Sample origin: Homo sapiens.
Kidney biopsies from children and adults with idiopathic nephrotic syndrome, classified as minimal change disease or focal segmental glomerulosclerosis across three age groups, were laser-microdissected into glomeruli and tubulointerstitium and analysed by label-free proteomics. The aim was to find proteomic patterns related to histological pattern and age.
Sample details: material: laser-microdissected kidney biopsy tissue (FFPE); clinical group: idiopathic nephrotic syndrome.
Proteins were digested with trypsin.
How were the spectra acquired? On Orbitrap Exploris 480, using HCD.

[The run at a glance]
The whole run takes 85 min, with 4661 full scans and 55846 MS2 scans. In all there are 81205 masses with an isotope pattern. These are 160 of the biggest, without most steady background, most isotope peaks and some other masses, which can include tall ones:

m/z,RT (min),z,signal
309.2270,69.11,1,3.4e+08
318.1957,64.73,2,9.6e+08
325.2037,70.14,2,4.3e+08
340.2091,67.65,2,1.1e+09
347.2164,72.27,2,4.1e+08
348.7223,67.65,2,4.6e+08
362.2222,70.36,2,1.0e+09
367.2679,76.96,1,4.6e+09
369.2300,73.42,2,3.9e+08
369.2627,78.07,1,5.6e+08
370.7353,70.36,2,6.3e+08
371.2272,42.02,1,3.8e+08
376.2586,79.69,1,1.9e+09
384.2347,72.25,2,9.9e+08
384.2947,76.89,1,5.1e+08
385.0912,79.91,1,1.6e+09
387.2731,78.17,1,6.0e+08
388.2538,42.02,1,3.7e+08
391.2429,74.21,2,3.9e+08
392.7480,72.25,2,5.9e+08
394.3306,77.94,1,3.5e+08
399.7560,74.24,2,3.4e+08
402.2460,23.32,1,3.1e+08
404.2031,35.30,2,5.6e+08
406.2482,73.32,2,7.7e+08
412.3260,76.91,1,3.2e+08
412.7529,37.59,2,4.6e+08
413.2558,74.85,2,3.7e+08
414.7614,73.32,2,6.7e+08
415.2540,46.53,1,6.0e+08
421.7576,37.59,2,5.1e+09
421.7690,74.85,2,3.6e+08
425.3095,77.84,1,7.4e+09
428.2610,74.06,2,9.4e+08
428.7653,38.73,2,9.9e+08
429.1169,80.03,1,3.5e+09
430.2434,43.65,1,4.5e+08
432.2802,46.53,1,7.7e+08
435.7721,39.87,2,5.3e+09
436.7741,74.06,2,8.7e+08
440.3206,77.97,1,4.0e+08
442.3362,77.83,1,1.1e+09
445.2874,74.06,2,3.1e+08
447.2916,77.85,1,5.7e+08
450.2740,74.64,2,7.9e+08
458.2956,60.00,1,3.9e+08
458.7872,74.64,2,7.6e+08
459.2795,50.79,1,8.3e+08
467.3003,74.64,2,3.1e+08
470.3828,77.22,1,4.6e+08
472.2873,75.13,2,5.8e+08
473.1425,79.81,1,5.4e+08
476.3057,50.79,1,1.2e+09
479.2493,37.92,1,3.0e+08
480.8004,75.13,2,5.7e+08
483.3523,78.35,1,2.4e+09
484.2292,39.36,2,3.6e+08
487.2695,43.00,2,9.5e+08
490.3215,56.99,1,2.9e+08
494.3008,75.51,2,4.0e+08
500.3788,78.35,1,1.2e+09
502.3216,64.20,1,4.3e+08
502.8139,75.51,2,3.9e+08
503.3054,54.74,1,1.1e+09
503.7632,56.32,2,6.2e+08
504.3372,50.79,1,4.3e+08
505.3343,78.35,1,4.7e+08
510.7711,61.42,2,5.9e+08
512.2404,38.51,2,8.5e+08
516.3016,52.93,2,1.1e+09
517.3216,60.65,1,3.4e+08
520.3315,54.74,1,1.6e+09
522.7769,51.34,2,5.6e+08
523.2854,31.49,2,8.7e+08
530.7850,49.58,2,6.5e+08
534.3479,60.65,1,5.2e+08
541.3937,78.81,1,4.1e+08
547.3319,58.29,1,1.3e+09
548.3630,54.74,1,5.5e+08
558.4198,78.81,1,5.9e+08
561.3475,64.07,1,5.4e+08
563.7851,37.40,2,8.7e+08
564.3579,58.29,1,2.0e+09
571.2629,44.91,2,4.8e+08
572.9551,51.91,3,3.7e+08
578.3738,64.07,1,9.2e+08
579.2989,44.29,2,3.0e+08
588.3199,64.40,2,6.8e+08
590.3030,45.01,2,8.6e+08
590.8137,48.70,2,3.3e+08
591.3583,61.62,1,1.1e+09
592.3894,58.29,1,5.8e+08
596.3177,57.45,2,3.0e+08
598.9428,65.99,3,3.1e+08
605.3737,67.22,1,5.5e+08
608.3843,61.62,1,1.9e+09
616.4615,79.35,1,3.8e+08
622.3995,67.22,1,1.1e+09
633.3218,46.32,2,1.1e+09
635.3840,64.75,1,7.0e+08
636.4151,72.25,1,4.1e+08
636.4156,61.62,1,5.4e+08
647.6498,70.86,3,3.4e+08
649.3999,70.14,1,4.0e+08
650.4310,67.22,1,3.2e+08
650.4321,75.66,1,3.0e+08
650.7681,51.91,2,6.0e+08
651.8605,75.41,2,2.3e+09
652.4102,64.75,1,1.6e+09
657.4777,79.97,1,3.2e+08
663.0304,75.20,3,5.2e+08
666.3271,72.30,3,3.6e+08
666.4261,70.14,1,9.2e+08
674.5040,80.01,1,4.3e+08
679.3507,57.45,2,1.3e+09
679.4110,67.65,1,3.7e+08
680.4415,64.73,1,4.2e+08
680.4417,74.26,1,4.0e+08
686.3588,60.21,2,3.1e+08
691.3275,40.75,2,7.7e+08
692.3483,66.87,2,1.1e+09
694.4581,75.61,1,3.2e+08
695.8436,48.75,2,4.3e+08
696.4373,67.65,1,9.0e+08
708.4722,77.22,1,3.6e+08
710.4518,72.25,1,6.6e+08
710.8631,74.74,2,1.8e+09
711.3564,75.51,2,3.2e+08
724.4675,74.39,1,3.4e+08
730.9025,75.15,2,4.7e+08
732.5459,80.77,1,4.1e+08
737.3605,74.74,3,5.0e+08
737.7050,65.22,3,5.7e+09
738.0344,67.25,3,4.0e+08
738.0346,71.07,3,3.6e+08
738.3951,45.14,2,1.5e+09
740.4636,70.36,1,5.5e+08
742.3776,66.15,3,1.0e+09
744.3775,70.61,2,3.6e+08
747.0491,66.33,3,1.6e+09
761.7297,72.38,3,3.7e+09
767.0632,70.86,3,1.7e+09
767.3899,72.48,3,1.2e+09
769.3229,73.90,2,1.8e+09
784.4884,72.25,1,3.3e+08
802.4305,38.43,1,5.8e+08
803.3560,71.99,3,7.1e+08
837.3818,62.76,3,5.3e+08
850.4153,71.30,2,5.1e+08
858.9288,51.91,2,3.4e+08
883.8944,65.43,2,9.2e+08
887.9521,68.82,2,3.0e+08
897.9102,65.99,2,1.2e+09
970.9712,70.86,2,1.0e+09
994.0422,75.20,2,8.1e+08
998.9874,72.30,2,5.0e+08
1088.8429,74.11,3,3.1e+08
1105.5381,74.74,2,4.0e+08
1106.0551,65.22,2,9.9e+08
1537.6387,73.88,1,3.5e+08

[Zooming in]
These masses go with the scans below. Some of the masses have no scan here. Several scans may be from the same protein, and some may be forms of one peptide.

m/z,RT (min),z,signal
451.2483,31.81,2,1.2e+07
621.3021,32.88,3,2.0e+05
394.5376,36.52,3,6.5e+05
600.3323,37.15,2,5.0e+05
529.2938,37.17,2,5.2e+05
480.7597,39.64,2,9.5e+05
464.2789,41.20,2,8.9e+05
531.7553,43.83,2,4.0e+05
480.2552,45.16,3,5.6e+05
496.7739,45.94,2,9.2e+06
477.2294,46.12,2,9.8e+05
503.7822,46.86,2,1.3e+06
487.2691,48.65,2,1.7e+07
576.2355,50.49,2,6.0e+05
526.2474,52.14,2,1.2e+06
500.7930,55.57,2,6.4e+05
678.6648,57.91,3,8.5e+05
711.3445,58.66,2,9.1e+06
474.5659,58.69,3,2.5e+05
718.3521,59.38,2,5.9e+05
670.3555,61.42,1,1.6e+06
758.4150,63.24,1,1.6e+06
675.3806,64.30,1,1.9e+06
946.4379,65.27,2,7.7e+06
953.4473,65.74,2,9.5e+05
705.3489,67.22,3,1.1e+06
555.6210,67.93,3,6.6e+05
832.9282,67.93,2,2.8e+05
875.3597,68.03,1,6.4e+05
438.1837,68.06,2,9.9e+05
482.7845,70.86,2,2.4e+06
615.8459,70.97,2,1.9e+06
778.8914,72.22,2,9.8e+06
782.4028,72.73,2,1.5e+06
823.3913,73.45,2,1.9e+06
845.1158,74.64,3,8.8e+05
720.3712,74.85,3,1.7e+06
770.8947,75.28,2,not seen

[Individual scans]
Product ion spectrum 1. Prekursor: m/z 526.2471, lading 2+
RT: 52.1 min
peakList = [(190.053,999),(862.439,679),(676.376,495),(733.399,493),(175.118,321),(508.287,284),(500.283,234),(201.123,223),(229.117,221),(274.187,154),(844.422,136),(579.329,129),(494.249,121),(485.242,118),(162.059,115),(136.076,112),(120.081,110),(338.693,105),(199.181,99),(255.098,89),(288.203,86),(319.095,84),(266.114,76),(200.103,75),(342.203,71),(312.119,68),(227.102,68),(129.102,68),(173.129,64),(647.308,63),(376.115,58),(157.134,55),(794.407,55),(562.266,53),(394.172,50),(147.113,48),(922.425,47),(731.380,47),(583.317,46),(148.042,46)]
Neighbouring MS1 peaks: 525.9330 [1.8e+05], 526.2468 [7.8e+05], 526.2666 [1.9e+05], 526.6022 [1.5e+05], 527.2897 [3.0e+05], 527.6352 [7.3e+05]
Explained peaks: Y immonium 136.076; a1+ 162.059; y1+ 175.118; b1+ 190.053; b2-CH4SO+ 255.098; y2+ 288.203; b3-CH4SO+ 312.119; b2+ 319.095; y6++ 338.693; b3+ 376.115; parent-CH4SO++ 494.249; y4+ 508.287; y5+ 579.329; y6+ 676.376; y7+ 733.399; y8-H2O+ 844.422; y8+ 862.439
Top hit: (ac)-M(ox)EGPAGYLR (very strong, 99%)

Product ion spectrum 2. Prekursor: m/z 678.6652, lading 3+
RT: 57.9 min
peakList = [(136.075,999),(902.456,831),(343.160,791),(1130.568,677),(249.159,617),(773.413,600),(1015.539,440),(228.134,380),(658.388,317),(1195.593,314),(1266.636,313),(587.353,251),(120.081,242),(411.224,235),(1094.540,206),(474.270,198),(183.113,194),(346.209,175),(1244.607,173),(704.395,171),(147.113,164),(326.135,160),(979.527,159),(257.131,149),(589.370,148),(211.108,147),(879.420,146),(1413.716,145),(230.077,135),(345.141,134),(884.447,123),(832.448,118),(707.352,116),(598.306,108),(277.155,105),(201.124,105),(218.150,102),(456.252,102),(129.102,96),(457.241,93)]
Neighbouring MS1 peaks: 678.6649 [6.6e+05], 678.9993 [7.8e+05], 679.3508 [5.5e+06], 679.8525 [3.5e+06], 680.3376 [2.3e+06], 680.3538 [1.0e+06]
Explained peaks: F immonium 120.081; y1-H2O+ 129.102; Y immonium 136.075; y1+ 147.113; a2+ 249.159; b2+ 277.155; int(GSEA) 345.141; y6+ 589.370; y11++ 598.306; y7+ 704.395; y13++ 707.352; y8+ 832.448; y17++ 879.420; y9+ 979.527; y10+ 1094.540; y11+ 1195.593; y12+ 1266.636; y13+ 1413.716
Top hit: LYGSEAFATDFQDSAAAK(me)K (moderate, 80%)

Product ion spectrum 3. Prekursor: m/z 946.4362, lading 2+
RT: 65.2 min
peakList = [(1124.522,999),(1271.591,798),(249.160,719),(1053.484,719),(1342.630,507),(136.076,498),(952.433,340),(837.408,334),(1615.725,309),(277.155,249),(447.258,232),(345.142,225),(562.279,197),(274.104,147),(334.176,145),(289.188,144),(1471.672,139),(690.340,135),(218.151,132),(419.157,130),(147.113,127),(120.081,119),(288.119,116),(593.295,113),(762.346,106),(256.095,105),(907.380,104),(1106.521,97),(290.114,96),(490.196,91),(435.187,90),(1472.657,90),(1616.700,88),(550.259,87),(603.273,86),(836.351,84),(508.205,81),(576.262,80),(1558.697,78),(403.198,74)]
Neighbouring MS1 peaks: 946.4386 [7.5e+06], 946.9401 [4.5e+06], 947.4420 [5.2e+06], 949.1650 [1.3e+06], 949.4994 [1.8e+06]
Explained peaks: F immonium 120.081; Y immonium 136.076; y1+ 147.113; y2+ 218.151; a2+ 249.160; int(GSE-H2O) 256.095; int(GSE) 274.104; b2+ 277.155; int(SEA) 288.119; y3+ 289.188; b3+ 334.176; int(GSEA) 345.142; b4-H2O+ 403.198; int(SEAF) 435.187; y5+ 447.258; y6+ 562.279; b6-H2O+ 603.273; y7+ 690.340; y8+ 837.408; y9+ 952.433; y10+ 1053.484; y11-H2O+ 1106.521; y11+ 1124.522; y12+ 1271.591; y13+ 1342.630; y14+ 1471.672; y15+ 1558.697; y16+ 1615.725
Top hit: LYGSEAFATDFQDSAAAK (very strong, 99%)

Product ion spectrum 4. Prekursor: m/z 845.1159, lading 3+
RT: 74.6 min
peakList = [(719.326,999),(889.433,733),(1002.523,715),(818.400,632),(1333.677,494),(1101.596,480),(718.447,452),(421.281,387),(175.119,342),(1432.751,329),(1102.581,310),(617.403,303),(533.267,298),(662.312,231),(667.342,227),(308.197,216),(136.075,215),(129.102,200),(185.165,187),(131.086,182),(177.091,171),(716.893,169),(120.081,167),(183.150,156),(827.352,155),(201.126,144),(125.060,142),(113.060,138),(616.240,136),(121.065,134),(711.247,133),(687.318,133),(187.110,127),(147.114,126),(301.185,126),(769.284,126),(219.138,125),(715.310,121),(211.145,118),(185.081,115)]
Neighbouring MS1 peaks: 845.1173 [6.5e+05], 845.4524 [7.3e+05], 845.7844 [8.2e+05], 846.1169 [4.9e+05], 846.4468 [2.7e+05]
Explained peaks: y1+ 175.119; a2+ 183.150; b2+ 211.145; b3+ 308.197; b4+ 421.281; y5+ 533.267; b6+ 617.403; y6+ 662.312; b7+ 718.447; y7+ 719.326; y8+ 818.400; y9+ 889.433; y10+ 1002.523; y11+ 1101.596; b14+ 1333.677; b15+ 1432.751
Top hit: LPPLPVTPGM(ox)EGAGVVIAVGEGVSDR (very strong, 98%)

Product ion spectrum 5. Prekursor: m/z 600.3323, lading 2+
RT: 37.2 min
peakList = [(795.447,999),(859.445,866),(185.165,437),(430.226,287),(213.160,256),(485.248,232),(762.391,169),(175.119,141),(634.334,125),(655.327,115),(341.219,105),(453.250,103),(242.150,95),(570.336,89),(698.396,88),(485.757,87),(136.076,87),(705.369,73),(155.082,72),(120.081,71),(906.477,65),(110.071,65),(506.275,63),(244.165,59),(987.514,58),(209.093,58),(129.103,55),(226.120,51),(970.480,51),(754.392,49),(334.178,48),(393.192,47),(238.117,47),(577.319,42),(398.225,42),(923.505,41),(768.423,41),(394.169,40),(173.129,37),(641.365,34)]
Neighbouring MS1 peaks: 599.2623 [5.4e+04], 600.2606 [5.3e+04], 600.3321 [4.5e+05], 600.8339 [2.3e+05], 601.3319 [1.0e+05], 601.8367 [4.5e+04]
Explained peaks: int(PG) 155.082; y1+ 175.119; a2+ 185.165; b2+ 213.160; int(QP) 226.120; int(LQ) 242.150; b3+ 341.219; y3+ 393.192; y9-CH4SO++ 398.225; y9++ 430.226; y4+ 506.275; y6-CH4SO+ 570.336; y5+ 577.319; y6+ 634.334; y8-CH4SO+ 698.396; y7+ 705.369; y8+ 762.391; y9-CH4SO+ 795.447; y9+ 859.445; y10-CH4SO+ 923.505; y10-NH3+ 970.480; y10+ 987.514
Top hit: VLQPGAGAIM(ox)AR (very strong, 99%)

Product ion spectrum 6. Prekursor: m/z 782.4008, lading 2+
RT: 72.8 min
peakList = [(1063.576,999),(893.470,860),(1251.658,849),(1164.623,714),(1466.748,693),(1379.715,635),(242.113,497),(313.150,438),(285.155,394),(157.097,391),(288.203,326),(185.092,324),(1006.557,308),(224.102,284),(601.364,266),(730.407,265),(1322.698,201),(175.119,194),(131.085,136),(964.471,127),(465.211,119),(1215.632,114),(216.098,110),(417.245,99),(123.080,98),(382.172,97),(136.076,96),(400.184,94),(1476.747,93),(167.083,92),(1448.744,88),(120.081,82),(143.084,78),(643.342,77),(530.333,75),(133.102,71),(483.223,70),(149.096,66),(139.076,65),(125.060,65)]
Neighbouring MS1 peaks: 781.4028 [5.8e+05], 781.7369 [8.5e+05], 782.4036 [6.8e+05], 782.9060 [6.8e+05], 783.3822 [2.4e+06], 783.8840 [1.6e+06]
Explained peaks: Y immonium 136.076; a2+ 157.097; b2-H2O+ 167.083; y1+ 175.119; b2+ 185.092; int(SGA) 216.098; b3-H2O+ 224.102; b3+ 242.113; a4+ 285.155; y2+ 288.203; b4+ 313.150; b5-H2O+ 382.172; b5+ 400.184; y3+ 417.245; b6-H2O+ 483.223; y4+ 530.333; y5+ 601.364; y6+ 730.407; y7+ 893.470; y8+ 1006.557; y9+ 1063.576; y10+ 1164.623; y11+ 1251.658; y12+ 1322.698; y13+ 1379.715; y14-H2O+ 1448.744; y14+ 1466.748
Top hit: PSGASTGIYEALELR (very strong, 99%)

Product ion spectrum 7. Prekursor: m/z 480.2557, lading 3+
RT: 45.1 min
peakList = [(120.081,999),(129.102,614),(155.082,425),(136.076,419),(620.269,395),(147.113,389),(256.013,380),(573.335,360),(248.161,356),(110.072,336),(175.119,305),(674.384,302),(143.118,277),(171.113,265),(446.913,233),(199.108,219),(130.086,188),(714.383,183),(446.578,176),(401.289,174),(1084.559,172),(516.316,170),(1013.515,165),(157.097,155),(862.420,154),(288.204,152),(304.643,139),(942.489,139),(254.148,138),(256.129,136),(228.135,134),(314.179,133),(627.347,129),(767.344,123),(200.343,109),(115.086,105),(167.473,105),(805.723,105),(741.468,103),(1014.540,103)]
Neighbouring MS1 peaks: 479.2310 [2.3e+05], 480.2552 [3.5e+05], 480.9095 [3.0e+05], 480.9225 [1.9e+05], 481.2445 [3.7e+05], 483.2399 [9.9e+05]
Explained peaks: H immonium 110.072; y1-H2O+ 129.102; y1-NH3+ 130.086; y1+ 147.113; a2+ 171.113; b2+ 199.108; a3+ 228.135; y2+ 248.161; int(PGV) 254.148; b3+ 256.129; y5++ 314.179; y5+ 627.347; y6+ 714.383; y8+ 942.489; y9+ 1013.515; y10+ 1084.559
Top hit: TPGVAADLSHIETK (very strong, 99%)

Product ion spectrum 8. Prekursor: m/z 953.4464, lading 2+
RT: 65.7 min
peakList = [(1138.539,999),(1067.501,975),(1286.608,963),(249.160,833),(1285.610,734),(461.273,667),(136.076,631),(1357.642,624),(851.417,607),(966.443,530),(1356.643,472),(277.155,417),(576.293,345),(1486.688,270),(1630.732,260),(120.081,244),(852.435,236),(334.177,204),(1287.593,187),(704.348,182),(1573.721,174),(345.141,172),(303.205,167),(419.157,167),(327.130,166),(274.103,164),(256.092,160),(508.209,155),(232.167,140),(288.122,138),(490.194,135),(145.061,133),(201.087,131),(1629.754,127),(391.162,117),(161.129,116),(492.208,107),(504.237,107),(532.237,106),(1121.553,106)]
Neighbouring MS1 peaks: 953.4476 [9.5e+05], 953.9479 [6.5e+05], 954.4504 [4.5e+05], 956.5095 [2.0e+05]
Explained peaks: no ion series assigned
Top hit: no reliable match

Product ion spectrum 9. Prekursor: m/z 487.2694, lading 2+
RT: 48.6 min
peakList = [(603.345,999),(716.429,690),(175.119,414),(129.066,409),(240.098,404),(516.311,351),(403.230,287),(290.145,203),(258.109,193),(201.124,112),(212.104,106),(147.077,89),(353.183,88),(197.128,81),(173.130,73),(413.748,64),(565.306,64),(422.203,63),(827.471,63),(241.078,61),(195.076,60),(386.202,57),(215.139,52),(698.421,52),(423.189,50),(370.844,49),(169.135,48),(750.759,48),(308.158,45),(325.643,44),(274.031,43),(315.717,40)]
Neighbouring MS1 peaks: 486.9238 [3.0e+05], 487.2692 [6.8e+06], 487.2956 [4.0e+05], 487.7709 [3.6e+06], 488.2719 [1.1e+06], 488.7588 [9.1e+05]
Explained peaks: int(LS-CO) 173.130; y1+ 175.119; int(LS) 201.124; b2-H2O+ 240.098; b2-NH3+ 241.078; b2+ 258.109; y2+ 290.145; b3-H2O+ 353.183; y3-NH3+ 386.202; y3+ 403.230; y7-H2O++ 413.748; y4+ 516.311; y5+ 603.345; y6-H2O+ 698.421; y6+ 716.429; y7-NH3+ 827.471
Top hit: EQLSLLDR (very strong, 99%)

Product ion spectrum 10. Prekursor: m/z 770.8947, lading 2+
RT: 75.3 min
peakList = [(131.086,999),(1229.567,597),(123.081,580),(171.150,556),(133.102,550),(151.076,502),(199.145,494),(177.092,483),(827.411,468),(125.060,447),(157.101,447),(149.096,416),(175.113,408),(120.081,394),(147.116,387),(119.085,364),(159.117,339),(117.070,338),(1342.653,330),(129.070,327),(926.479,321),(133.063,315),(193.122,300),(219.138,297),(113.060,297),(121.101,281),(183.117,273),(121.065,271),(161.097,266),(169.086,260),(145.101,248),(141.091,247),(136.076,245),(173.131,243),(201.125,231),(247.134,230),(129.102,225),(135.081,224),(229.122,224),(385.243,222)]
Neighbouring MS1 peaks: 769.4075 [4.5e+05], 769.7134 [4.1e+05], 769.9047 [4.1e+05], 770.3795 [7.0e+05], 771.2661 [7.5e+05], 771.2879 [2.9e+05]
Explained peaks: F immonium 120.081; a2+ 171.150; b2+ 199.145; y7+ 827.411; y8+ 926.479; y11+ 1229.567; y12+ 1342.653
Top hit: VVIGMDVAASEFFR (strong, 90%)

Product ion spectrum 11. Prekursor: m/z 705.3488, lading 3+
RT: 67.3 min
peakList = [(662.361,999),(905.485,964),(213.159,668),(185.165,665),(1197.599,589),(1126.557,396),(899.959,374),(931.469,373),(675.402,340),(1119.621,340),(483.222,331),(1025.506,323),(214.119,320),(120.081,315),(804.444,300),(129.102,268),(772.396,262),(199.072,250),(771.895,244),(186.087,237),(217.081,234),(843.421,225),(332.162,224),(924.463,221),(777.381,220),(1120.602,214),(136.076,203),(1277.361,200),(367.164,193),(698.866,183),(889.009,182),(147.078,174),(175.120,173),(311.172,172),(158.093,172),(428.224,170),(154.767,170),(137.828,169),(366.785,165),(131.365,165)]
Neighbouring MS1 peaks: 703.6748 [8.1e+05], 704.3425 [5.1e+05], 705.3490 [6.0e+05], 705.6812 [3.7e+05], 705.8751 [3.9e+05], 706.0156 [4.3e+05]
Explained peaks: F immonium 120.081; y1-H2O+ 129.102; b2-H2O+ 199.072; b2+ 217.081; b5-H2O+ 483.222; y6+ 675.402; y13++ 771.895; y13++ iso1 772.396; y7+ 804.444; y16++ 899.959; y8+ 905.485; y10+ 1119.621
Top hit: ESVNAAFEM(ox)TLTEGSK(me)LEK (very weak, 25%); or ESVNAAFEM(ox)TLTEGSKLE(me)K (very weak, 10%)

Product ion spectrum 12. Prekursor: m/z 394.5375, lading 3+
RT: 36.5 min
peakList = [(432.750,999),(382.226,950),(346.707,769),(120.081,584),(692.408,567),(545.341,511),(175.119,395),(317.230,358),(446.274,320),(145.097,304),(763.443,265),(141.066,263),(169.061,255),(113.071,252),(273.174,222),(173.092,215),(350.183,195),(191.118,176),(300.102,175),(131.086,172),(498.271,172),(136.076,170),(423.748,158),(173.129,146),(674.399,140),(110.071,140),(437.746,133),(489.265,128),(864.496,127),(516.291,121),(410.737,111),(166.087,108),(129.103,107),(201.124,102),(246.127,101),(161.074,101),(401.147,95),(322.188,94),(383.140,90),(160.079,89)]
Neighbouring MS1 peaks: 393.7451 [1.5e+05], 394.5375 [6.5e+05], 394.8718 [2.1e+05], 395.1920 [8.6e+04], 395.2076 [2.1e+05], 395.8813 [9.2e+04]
Explained peaks: F immonium 120.081; int(TA-CO) 145.097; b2-H2O+ 169.061; int(TA) 173.092; y1+ 175.119; y4++ 273.174; b3-H2O+ 300.102; y2+ 317.230; y5++ 346.707; y6++ 382.226; b4-H2O+ 401.147; y7-H2O++ 423.748; y7++ 432.750; y3+ 446.274; y8-H2O++ 489.265; y8++ 498.271; y4+ 545.341; y5-H2O+ 674.399; y5+ 692.408; y6+ 763.443; y7+ 864.496
Top hit: EGMTAFVEK(me)R (strong, 90%)

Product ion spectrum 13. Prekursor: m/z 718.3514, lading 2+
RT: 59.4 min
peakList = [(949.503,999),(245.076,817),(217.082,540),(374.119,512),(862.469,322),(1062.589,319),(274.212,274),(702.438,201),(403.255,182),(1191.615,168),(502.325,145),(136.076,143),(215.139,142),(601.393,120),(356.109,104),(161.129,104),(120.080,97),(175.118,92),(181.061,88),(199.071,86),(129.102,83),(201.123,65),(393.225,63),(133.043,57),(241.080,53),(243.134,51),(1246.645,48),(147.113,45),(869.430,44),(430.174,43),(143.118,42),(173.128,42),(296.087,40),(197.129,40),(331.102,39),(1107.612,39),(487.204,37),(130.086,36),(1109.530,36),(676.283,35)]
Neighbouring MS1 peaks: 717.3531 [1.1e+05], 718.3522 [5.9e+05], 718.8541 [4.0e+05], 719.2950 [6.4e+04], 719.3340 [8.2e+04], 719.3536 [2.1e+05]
Explained peaks: C(cam) immonium 133.043; y1-H2O+ 143.118; y1+ 161.129; int(LS-CO) 173.128; int(LS) 201.123; int(EL-CO) 215.139; a2+ 217.082; int(EL) 243.134; b2+ 245.076; y2+ 274.212; b3-H2O+ 356.109; b3+ 374.119; y3+ 403.255; b4+ 487.204; y4+ 502.325; y5+ 601.393; y6+ 702.438; y7+ 862.469; y8+ 949.503; y9+ 1062.589
Top hit: DEELSC(cam)TVVELK(me) (weak, 40%); or DEELSC(cam)TVVE(me)LK (very weak, 20%)

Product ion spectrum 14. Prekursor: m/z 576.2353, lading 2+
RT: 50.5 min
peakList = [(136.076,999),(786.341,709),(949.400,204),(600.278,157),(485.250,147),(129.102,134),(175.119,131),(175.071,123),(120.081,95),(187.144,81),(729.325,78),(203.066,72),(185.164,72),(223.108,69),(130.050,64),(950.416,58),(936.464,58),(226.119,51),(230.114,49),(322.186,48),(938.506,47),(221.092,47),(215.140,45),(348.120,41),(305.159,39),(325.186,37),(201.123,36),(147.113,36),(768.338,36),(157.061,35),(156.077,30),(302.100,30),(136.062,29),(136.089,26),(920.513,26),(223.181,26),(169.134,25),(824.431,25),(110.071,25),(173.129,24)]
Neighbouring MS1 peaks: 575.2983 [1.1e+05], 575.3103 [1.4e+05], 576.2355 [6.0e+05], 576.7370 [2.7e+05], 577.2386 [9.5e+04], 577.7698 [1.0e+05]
Explained peaks: F immonium 120.081; Y immonium 136.076; a2+ 175.071; y1+ 175.119; b2+ 203.066; int(YG) 221.092; int(GED) 302.100; y2-NH3+ 305.159; y2+ 322.186; b3-H2O+ 348.120; y3+ 485.250; y4+ 600.278; y5+ 729.325; y6+ 786.341; y7+ 949.400
Top hit: DSYGEDYFR (very strong, 99%)

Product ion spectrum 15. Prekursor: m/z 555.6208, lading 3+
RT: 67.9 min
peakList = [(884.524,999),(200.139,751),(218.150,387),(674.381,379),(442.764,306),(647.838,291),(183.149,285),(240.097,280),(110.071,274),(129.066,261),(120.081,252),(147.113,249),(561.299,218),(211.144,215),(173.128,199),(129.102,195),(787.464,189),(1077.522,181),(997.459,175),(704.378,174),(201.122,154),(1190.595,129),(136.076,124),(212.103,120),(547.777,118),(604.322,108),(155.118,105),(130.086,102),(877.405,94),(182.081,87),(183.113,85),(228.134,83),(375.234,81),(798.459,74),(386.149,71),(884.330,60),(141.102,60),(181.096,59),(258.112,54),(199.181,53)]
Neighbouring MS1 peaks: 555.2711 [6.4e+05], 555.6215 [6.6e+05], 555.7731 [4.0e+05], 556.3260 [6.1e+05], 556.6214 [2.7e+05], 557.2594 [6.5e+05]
Explained peaks: F immonium 120.081; y1-H2O+ 129.102; y1-NH3+ 130.086; y1+ 147.113; y2-H2O+ 200.139; y2-NH3+ 201.122; y2+ 218.150; b2-H2O+ 240.097; b2+ 258.112; y9++ 547.777; y10++ 604.322; y11++ 647.838; y12++ 704.378; y9-NH3+ 1077.522; y10-NH3+ 1190.595
Top hit: EQLSLLDRFTEDAK (strong, 90%)

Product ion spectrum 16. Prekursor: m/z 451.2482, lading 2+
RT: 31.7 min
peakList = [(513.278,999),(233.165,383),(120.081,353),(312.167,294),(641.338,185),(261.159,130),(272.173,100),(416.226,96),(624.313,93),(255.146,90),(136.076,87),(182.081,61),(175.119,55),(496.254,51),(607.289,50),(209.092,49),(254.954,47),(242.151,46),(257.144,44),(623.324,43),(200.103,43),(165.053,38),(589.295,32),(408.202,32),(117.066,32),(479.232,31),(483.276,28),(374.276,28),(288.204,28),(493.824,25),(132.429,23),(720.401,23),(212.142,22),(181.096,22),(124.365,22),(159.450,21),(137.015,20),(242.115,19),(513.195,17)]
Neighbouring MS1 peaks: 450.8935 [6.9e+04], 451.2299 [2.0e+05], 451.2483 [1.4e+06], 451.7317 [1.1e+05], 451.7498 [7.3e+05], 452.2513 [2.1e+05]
Explained peaks: F immonium 120.081; y1+ 175.119; y4-NH3++ 200.103; a2+ 233.165; int(PGS) 242.115; int(LQ) 242.151; y2-NH3+ 255.146; y5++ 257.144; b2+ 261.159; y2+ 272.173; y6-H2O++ 312.167; y4+ 416.226; y5-NH3+ 496.254; y5+ 513.278; y6-H2O+ 623.324; y6-NH3+ 624.313; y6+ 641.338
Top hit: FLQPGSPR (very strong, 99%)

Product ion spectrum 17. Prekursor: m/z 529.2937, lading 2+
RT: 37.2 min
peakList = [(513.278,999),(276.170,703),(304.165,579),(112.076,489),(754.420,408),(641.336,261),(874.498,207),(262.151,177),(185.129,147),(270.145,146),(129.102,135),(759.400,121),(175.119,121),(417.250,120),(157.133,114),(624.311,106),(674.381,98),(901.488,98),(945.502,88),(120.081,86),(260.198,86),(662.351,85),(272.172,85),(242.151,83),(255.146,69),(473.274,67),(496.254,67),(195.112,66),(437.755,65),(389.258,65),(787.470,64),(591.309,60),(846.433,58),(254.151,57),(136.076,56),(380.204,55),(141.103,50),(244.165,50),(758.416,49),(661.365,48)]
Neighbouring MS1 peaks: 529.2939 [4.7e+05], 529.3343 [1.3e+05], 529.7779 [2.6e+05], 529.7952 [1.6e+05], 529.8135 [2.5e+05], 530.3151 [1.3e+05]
Relative to scan 16, this peptide measures about 156.09 Da heavier. The peaks in common include that scan's y1+, y2+, y5+ and y6+. Moved by the same mass: scan 16's b2+ to 417.250 (b3+ here).
Explained peaks: F immonium 120.081; a1+ 129.102; y1+ 175.119; int(LQ) 242.151; y2-NH3+ 255.146; y2+ 272.172; a2+ 276.170; b2+ 304.165; a3+ 389.258; b3+ 417.250; y5-NH3+ 496.254; y5+ 513.278; y6-NH3+ 624.311; y6+ 641.336; y7+ 754.420; y8+ 901.488
Top hit: K(fo)FLQPGSPR (strong, 90%)

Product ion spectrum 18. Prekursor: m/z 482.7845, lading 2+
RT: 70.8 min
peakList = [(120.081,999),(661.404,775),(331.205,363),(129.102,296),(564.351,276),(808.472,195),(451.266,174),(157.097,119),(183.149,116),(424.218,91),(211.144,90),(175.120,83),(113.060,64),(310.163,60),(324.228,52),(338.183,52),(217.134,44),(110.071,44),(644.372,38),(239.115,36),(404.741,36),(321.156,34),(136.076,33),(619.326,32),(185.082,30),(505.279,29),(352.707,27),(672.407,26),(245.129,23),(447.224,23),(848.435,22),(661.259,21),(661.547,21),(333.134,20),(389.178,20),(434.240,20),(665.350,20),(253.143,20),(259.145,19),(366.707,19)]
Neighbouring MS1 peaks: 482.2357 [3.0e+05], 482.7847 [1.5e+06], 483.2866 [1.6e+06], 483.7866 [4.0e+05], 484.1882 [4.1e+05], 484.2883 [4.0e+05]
Explained peaks: F immonium 120.081; a2+ 129.102; Y immonium 136.076; b2+ 157.097; y1+ 175.120; int(PL-CO) 183.149; int(PL) 211.144; int(FP-CO) 217.134; int(FP) 245.129; y2-NH3+ 321.156; int(PLL) 324.228; y5++ 331.205; y2+ 338.183; y6++ 404.741; y3-NH3+ 434.240; y3+ 451.266; y4+ 564.351; y5-NH3+ 644.372; y5+ 661.404; y6+ 808.472
Top hit: GVFPLLYR (very strong, 99%)

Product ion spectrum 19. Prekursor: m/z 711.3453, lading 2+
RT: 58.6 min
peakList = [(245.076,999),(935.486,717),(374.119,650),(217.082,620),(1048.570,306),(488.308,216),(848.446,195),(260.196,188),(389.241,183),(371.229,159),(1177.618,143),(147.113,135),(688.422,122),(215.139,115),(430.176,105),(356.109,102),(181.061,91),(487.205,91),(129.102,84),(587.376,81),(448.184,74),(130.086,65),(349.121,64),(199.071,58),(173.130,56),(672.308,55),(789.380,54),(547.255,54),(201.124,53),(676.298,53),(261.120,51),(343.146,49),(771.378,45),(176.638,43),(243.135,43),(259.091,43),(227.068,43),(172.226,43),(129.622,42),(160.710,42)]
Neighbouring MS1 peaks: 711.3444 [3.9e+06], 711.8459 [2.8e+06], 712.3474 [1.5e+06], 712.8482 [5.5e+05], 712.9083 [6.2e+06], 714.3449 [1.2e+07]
Explained peaks: y1-H2O+ 129.102; y1-NH3+ 130.086; y1+ 147.113; int(LS-CO) 173.130; int(LS) 201.124; int(EL-CO) 215.139; a2+ 217.082; b2-H2O+ 227.068; int(EL) 243.135; b2+ 245.076; int(EE) 259.091; y2+ 260.196; b3-H2O+ 356.109; y3-H2O+ 371.229; b3+ 374.119; y3+ 389.241; int(SC(cam)TV) 448.184; b4+ 487.205; y4+ 488.308; y5+ 587.376; y6+ 688.422; y7+ 848.446; y8+ 935.486; y9+ 1048.570; y10+ 1177.618
Top hit: DEELSC(cam)TVVELK (very strong, 99%)

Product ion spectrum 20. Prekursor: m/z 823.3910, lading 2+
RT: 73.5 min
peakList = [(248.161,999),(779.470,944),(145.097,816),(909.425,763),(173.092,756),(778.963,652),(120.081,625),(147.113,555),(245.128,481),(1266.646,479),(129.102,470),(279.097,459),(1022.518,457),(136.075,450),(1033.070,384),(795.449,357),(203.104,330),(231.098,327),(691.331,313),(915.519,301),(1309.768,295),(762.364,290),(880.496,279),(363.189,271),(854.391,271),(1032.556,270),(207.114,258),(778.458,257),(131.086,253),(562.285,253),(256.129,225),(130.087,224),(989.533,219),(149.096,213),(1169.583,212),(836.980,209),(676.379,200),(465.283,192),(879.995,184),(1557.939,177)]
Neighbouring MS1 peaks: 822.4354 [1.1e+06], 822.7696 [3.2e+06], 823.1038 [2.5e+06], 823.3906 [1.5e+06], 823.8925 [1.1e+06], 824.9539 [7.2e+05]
Explained peaks: F immonium 120.081; y1-H2O+ 129.102; y1-NH3+ 130.087; Y immonium 136.075; y1+ 147.113; b2+ 279.097; y5+ 562.285; y6+ 691.331; y7+ 762.364; y8+ 909.425; y9+ 1022.518; y10+ 1169.583; y11+ 1266.646
Top hit: YDTPFIFAEVNSDK (very strong, 99%)

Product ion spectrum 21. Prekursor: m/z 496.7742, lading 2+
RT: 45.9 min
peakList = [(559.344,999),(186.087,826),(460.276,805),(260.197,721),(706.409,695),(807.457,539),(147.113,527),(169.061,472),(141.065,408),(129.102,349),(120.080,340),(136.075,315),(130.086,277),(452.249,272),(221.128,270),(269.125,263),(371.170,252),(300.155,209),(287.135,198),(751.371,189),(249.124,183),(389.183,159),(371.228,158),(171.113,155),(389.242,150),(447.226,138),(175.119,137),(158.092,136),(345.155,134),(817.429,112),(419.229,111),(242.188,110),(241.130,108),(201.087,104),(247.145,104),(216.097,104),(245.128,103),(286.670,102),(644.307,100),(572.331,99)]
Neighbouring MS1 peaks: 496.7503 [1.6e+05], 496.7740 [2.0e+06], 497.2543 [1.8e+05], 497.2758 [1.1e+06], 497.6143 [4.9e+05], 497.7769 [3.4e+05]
Explained peaks: F immonium 120.080; y1-H2O+ 129.102; y1-NH3+ 130.086; y1+ 147.113; a2+ 158.092; b2-NH3+ 169.061; int(VA) 171.113; b2+ 186.087; int(AE) 201.087; int(NT) 216.097; int(TF-CO) 221.128; y2-H2O+ 242.188; int(FV) 247.145; int(TF) 249.124; y2+ 260.197; b3-H2O+ 269.125; b3+ 287.135; int(VAE) 300.155; y3-H2O+ 371.228; y3+ 389.242; int(TFVA) 419.229; int(FVAE) 447.226; y8-H2O++ 452.249; y4+ 460.276; y5+ 559.344; y6+ 706.409; y7+ 807.457
Top hit: ANTFVAELK (very strong, 99%)

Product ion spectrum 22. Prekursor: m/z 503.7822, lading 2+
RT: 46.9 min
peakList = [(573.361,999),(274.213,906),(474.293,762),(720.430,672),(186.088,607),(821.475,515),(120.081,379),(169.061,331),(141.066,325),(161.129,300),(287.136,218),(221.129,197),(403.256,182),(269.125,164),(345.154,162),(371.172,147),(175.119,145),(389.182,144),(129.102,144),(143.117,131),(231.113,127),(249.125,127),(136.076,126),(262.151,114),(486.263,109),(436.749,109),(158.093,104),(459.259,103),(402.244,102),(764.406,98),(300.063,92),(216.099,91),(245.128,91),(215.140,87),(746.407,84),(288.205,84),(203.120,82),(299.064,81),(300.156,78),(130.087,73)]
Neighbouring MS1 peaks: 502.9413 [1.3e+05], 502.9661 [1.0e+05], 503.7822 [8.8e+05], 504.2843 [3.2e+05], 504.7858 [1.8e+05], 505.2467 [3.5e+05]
Explained peaks: no ion series assigned
Top hit: unassigned

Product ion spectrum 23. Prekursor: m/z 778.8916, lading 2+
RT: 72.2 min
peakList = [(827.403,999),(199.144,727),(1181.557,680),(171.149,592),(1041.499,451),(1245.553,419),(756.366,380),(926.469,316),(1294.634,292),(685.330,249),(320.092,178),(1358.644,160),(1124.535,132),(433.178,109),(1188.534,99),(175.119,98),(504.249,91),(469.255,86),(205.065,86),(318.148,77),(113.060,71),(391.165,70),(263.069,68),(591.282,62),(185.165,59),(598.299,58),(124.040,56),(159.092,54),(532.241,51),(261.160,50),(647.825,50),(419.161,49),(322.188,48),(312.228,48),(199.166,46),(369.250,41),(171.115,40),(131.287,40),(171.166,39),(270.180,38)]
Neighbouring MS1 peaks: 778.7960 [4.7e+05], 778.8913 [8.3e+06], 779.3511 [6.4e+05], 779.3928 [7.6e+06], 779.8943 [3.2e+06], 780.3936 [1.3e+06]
Relative to scan 10, this peptide measures about 15.99 Da heavier. Shared peaks include that scan's b2+, y7+ and y8+. Moved by the same mass: that scan's y11+ to 1245.553, y12+ to 1358.644.
Explained peaks: int(IG) 171.115; a2+ 171.149; y1+ 175.119; b2+ 199.144; int(GM(ox)) 205.065; int(M(ox)D) 263.069; int(VIG) 270.180; b3+ 312.228; int(IGM(ox)) 318.148; int(GM(ox)D) 320.092; y2+ 322.188; b4+ 369.250; int(GM(ox)DV) 419.161; int(IGM(ox)D) 433.178; y3+ 469.255; y4+ 598.299; y5+ 685.330; y6+ 756.366; y7+ 827.403; y8+ 926.469; y9+ 1041.499; y10-CH4SO+ 1124.535; y11-CH4SO+ 1181.557; y10+ 1188.534; y11+ 1245.553; y12-CH4SO+ 1294.634; y12+ 1358.644
Top hit: VVIGM(ox)DVAASEFFR (very strong, 99%)

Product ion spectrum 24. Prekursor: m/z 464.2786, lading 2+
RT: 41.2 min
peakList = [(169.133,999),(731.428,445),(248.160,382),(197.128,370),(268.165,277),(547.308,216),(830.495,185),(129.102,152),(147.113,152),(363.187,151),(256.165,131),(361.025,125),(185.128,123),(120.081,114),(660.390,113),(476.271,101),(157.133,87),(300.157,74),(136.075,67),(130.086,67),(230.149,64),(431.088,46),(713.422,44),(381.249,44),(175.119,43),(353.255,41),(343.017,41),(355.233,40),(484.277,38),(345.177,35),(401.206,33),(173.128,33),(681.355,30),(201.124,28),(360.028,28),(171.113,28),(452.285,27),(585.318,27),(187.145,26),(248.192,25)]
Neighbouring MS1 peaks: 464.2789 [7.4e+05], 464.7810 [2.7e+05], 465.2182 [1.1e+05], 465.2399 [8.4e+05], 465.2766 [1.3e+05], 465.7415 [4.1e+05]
Explained peaks: y1-H2O+ 129.102; y1-NH3+ 130.086; y1+ 147.113; int(AI-CO) 157.133; a2+ 169.133; int(VA) 171.113; int(AI) 185.128; b2+ 197.128; y2-H2O+ 230.149; y2+ 248.160; int(AIA) 256.165; b3+ 268.165; int(ALD) 300.157; y3-H2O+ 345.177; a4+ 353.255; int(VAIA) 355.233; y3+ 363.187; b4+ 381.249; b5+ 452.285; y4+ 476.271; y5+ 547.308; y6+ 660.390; y7-H2O+ 713.422; y7+ 731.428; y8+ 830.495
Top hit: PVAIALDTK (very strong, 99%)

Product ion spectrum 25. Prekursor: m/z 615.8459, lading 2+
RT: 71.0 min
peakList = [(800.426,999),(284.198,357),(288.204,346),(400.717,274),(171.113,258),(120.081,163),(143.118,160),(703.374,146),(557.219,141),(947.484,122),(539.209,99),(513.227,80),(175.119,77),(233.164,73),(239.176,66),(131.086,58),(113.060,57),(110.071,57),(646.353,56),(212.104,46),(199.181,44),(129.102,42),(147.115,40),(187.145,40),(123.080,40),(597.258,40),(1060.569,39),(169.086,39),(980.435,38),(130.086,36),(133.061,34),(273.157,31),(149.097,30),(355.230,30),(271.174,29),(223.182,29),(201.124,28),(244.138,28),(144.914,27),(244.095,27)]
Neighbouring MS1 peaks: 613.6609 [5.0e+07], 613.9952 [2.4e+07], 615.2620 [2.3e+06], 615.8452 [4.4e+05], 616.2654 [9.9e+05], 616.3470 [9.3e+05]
Explained peaks: F immonium 120.081; a2+ 143.118; b2+ 171.113; y1+ 175.119; int(PGG) 212.104; y2-NH3+ 271.174; b3+ 284.198; y2+ 288.204; y8++ 400.717; int(PGGSVD) 513.227; y6+ 646.353; y7+ 703.374; y8+ 800.426
Top hit: GILFPGGSVDLR (very strong, 99%)

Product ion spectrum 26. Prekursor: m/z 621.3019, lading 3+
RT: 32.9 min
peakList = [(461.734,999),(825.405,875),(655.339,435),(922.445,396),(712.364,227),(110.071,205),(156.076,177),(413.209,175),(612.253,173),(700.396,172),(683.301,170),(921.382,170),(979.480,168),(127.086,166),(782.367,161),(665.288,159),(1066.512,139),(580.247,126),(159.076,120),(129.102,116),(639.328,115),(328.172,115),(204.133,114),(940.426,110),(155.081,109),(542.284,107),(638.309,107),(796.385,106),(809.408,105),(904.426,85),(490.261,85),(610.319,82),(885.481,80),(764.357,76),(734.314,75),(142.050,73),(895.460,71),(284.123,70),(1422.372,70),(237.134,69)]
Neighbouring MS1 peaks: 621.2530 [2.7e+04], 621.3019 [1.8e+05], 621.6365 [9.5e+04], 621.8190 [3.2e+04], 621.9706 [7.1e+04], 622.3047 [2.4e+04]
Explained peaks: int(GP-CO) 127.086; y1-H2O+ 129.102; int(GP) 155.081; b2+ 159.076; y2+ 204.133; int(P(ox)GP(ox)) 284.123; y7++ 328.172; y9++ 413.209; y10++ 461.734; y6+ 542.284; y7-NH3+ 638.309; y7+ 655.339; b8-H2O+ 665.288; b8+ 683.301; y8+ 712.364; b9+ 796.385; y9+ 825.405; y10+ 922.445; b11+ 940.426; y11+ 979.480; y12+ 1066.512
Top hit: TGPP(ox)GP(ox)SGISGPP(ox)GP(ox)P(ox)GPAGK (very weak, 30%); or TGP(ox)P(ox)GPSGISGPP(ox)GP(ox)P(ox)GPAGK (very weak, 30%)

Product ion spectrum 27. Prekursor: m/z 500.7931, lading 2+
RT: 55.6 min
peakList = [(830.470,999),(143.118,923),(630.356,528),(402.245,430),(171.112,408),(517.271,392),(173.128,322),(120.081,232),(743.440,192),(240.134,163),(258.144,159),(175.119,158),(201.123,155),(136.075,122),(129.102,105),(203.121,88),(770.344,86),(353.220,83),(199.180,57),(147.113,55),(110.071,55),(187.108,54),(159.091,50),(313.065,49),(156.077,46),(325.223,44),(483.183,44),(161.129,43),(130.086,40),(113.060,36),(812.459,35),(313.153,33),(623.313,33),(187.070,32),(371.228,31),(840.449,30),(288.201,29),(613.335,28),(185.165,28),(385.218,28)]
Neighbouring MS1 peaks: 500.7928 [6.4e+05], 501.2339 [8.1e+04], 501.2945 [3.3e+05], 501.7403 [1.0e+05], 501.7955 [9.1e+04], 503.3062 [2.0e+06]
Explained peaks: a2+ 143.118; b2+ 171.112; int(SL-CO) 173.128; y1+ 175.119; int(VS) 187.108; int(SL) 201.123; b3-H2O+ 240.134; b3+ 258.144; y2+ 288.201; b4-H2O+ 353.220; b4+ 371.228; y4-NH3+ 385.218; y4+ 402.245; y5+ 517.271; y6-NH3+ 613.335; y6+ 630.356; y7+ 743.440; y8-H2O+ 812.459; y8+ 830.470
Top hit: AVSLLDGGLR (very strong, 99%)

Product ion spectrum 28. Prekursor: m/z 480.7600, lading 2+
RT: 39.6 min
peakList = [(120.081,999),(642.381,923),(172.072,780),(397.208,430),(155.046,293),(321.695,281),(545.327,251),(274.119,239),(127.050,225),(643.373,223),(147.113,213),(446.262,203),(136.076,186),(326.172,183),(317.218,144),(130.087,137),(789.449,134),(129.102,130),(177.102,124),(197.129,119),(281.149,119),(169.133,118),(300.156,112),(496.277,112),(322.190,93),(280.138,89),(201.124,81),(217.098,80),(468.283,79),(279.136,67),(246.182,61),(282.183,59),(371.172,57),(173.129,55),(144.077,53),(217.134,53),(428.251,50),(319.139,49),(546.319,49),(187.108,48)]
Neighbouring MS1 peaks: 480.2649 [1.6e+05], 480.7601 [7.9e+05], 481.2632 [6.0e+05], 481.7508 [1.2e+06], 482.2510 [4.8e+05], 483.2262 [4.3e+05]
Explained peaks: F immonium 120.081; y1-H2O+ 129.102; y1-NH3+ 130.087; a2+ 144.077; y1+ 147.113; b2-NH3+ 155.046; int(PV-CO) 169.133; b2+ 172.072; int(PV) 197.129; y2+ 246.182; int(VEA) 300.156; y3+ 317.218; b3+ 319.139; y6++ 321.695; int(PVE) 326.172; int(PVEA) 397.208; y4-H2O+ 428.251; y4+ 446.262; int(PVEAV) 496.277; y5+ 545.327; y6+ 642.381; y7+ 789.449
Top hit: GNFPVEAVK (very strong, 99%)

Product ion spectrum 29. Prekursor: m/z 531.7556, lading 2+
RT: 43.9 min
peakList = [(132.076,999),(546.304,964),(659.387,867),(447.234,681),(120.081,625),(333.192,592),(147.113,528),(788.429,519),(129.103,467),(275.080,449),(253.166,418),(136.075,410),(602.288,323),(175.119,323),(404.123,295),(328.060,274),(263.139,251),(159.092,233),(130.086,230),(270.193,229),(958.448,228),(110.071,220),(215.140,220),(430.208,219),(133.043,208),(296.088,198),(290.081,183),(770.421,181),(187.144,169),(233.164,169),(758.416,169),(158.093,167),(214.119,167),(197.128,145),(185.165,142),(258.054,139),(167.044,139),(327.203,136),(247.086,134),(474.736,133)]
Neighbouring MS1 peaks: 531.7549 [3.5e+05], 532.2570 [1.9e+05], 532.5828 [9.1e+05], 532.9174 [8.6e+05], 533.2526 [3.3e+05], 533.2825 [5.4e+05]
Explained peaks: y1-H2O+ 129.103; y1-NH3+ 130.086; C(cam) immonium 133.043; y1+ 147.113; W immonium 159.092; int(VN) 214.119; a2+ 247.086; b2-NH3+ 258.054; b2+ 275.080; int(C(cam)E) 290.081; int(IVN) 327.203; y2+ 333.192; b3+ 404.123; y3-NH3+ 430.208; y3+ 447.234; y7++ 474.736; y4+ 546.304; y5+ 659.387; y6-H2O+ 770.421; y6+ 788.429
Top hit: NC(cam)EIVNWK (very strong, 99%)

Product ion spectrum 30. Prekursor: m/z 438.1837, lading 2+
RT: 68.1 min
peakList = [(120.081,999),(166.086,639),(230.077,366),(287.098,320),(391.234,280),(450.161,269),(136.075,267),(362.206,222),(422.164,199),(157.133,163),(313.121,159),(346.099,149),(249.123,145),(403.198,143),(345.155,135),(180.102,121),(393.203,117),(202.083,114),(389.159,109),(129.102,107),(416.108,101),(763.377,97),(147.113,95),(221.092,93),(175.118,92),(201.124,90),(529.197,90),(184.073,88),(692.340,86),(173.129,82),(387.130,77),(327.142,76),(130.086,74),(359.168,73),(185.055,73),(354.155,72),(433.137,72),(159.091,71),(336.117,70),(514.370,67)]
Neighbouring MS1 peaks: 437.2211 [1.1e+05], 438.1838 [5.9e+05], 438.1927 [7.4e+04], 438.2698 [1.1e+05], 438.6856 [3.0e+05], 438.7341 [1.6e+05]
Explained peaks: F immonium 120.081; Y immonium 136.075; y1+ 166.086; a2+ 202.083; int(GY) 221.092; b2+ 230.077; y2-CH4SO+ 249.123; b3+ 287.098; y2+ 313.121; int(DGY) 336.117; y3-CH4SO+ 362.206; a4+ 422.164; b4-NH3+ 433.137; b4+ 450.161
Top hit: NDGYLM(ox)F (very strong, 98%)

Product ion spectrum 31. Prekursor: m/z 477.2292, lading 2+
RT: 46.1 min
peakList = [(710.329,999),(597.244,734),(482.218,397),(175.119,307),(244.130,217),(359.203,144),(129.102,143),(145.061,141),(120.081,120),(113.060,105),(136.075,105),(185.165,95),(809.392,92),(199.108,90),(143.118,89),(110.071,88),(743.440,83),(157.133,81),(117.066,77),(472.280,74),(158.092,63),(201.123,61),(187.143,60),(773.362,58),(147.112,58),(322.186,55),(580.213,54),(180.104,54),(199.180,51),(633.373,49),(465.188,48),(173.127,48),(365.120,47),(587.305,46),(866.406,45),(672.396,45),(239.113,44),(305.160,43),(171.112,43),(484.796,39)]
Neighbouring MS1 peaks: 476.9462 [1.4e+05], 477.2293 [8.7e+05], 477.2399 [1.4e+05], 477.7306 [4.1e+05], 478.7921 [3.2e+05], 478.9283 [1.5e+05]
Explained peaks: a2+ 117.066; F immonium 120.081; b2+ 145.061; y1-NH3+ 158.092; y1+ 175.119; b3+ 244.130; y2-NH3+ 305.160; y2+ 322.186; y3-NH3+ 465.188; y3+ 482.218; y4-NH3+ 580.213; y4+ 597.244; y5+ 710.329; y6+ 809.392
Top hit: SGVIDC(cam)FR (very strong, 99%)

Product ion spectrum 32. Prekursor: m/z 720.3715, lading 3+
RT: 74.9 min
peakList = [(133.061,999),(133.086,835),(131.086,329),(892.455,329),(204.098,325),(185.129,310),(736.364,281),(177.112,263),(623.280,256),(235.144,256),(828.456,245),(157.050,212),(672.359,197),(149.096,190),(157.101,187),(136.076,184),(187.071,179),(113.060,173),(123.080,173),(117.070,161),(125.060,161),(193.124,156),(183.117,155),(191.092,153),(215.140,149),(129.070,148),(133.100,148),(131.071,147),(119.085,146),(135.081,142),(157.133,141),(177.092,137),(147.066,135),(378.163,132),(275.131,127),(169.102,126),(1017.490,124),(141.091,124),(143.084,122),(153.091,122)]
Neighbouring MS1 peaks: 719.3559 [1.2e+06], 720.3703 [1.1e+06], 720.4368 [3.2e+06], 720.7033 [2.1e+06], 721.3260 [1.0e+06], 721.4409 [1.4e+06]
Explained peaks: a2+ 157.133; b2+ 185.129; y5+ 623.280; y6+ 736.364; y8-CH4SO+ 828.456; y8+ 892.455
Top hit: ALLADVAENGEALGVLEATM(ox)R (weak, 60%)

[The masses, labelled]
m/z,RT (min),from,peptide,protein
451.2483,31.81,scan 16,FLQPGSPR,GSTA1 (or a close relative)
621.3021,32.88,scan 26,TGPP(ox)GP(ox)SGISGPP(ox)GP(ox)P(ox)GPAGK (only a guess),"COL1A2, if the peptide is right"
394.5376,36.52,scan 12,EGMTAFVEK(me)R,ECHS1
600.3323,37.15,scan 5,VLQPGAGAIM(ox)AR,ACAA1
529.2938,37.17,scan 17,K(fo)FLQPGSPR,GSTA1 (or a close relative)
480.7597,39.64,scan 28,GNFPVEAVK,PKLR
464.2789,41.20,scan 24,PVAIALDTK,PKLR
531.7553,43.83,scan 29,NC(cam)EIVNWK,GLYATL1
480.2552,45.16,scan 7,TPGVAADLSHIETK,MDH2
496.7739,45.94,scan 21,ANTFVAELK,MDH2
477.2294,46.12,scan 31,SGVIDC(cam)FR,SLC25A13 (or a close relative)
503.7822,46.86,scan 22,unassigned,-
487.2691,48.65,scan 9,EQLSLLDR,SERPINA3
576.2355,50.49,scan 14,DSYGEDYFR,SDR9C7
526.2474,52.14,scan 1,(ac)-M(ox)EGPAGYLR,a variant or close relative of PKLR
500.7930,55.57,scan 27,AVSLLDGGLR,MPST
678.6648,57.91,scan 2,LYGSEAFATDFQDSAAAK(me)K (uncertain),"SERPINA3, if the peptide is right"
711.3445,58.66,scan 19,DEELSC(cam)TVVELK,SERPINA3
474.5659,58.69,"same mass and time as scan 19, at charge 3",DEELSC(cam)TVVELK,SERPINA3
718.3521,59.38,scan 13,DEELSC(cam)TVVELK(me) (only a guess),"SERPINA3, if the peptide is right"
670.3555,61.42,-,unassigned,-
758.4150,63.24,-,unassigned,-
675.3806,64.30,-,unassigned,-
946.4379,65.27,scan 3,LYGSEAFATDFQDSAAAK,SERPINA3
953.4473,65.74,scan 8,unassigned,-
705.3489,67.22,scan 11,ESVNAAFEM(ox)TLTEGSK(me)LEK (only a guess),"ECHS1, if the peptide is right"
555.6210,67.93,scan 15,EQLSLLDRFTEDAK,SERPINA3
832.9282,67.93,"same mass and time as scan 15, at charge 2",EQLSLLDRFTEDAK,SERPINA3
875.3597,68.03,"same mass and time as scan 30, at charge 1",NDGYLM(ox)F,GSTA1 (or a close relative)
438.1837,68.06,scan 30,NDGYLM(ox)F,GSTA1 (or a close relative)
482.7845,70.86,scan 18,GVFPLLYR,PKLR
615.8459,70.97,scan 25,GILFPGGSVDLR,GGH
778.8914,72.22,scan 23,VVIGM(ox)DVAASEFFR,ENO1
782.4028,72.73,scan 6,PSGASTGIYEALELR,ENO1 (or a close relative)
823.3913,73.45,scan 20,YDTPFIFAEVNSDK,TGM1
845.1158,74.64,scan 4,LPPLPVTPGM(ox)EGAGVVIAVGEGVSDR,VAT1
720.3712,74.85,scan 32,ALLADVAENGEALGVLEATM(ox)R (uncertain),"AMN, if the peptide is right"
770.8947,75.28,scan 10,VVIGMDVAASEFFR,ENO1

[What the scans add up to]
- Scans 1, 18, 24 and 28: 4 peptides of Pyruvate kinase PKLR (PKLR, P30613) or of its close relatives.
- Scans 3, 9, 15 and 19: 4 peptides of Alpha-1-antichymotrypsin (SERPINA3, P01011). These scans cover residues 145-158, 160-177 and 256-267 of its 423 residues. Scans 2 and 13 may belong here too.
- Scans 6, 10 and 23: 2 peptides of Alpha-enolase (ENO1, P06733). These scans cover residues 36-50 and 240-253 of its 434 residues. 1 of the peptides could also come from a close relative.
- Scans 7 and 21: 2 peptides of Malate dehydrogenase, mitochondrial (MDH2, P40926). These scans cover residues 61-74 and 177-185 of its 338 residues.
- Scans 16, 17 and 30: 3 peptides of Glutathione S-transferase A1 (GSTA1, P08263). These scans cover residues 46-52 and 196-204 of its 222 residues. Each could also come from a close relative.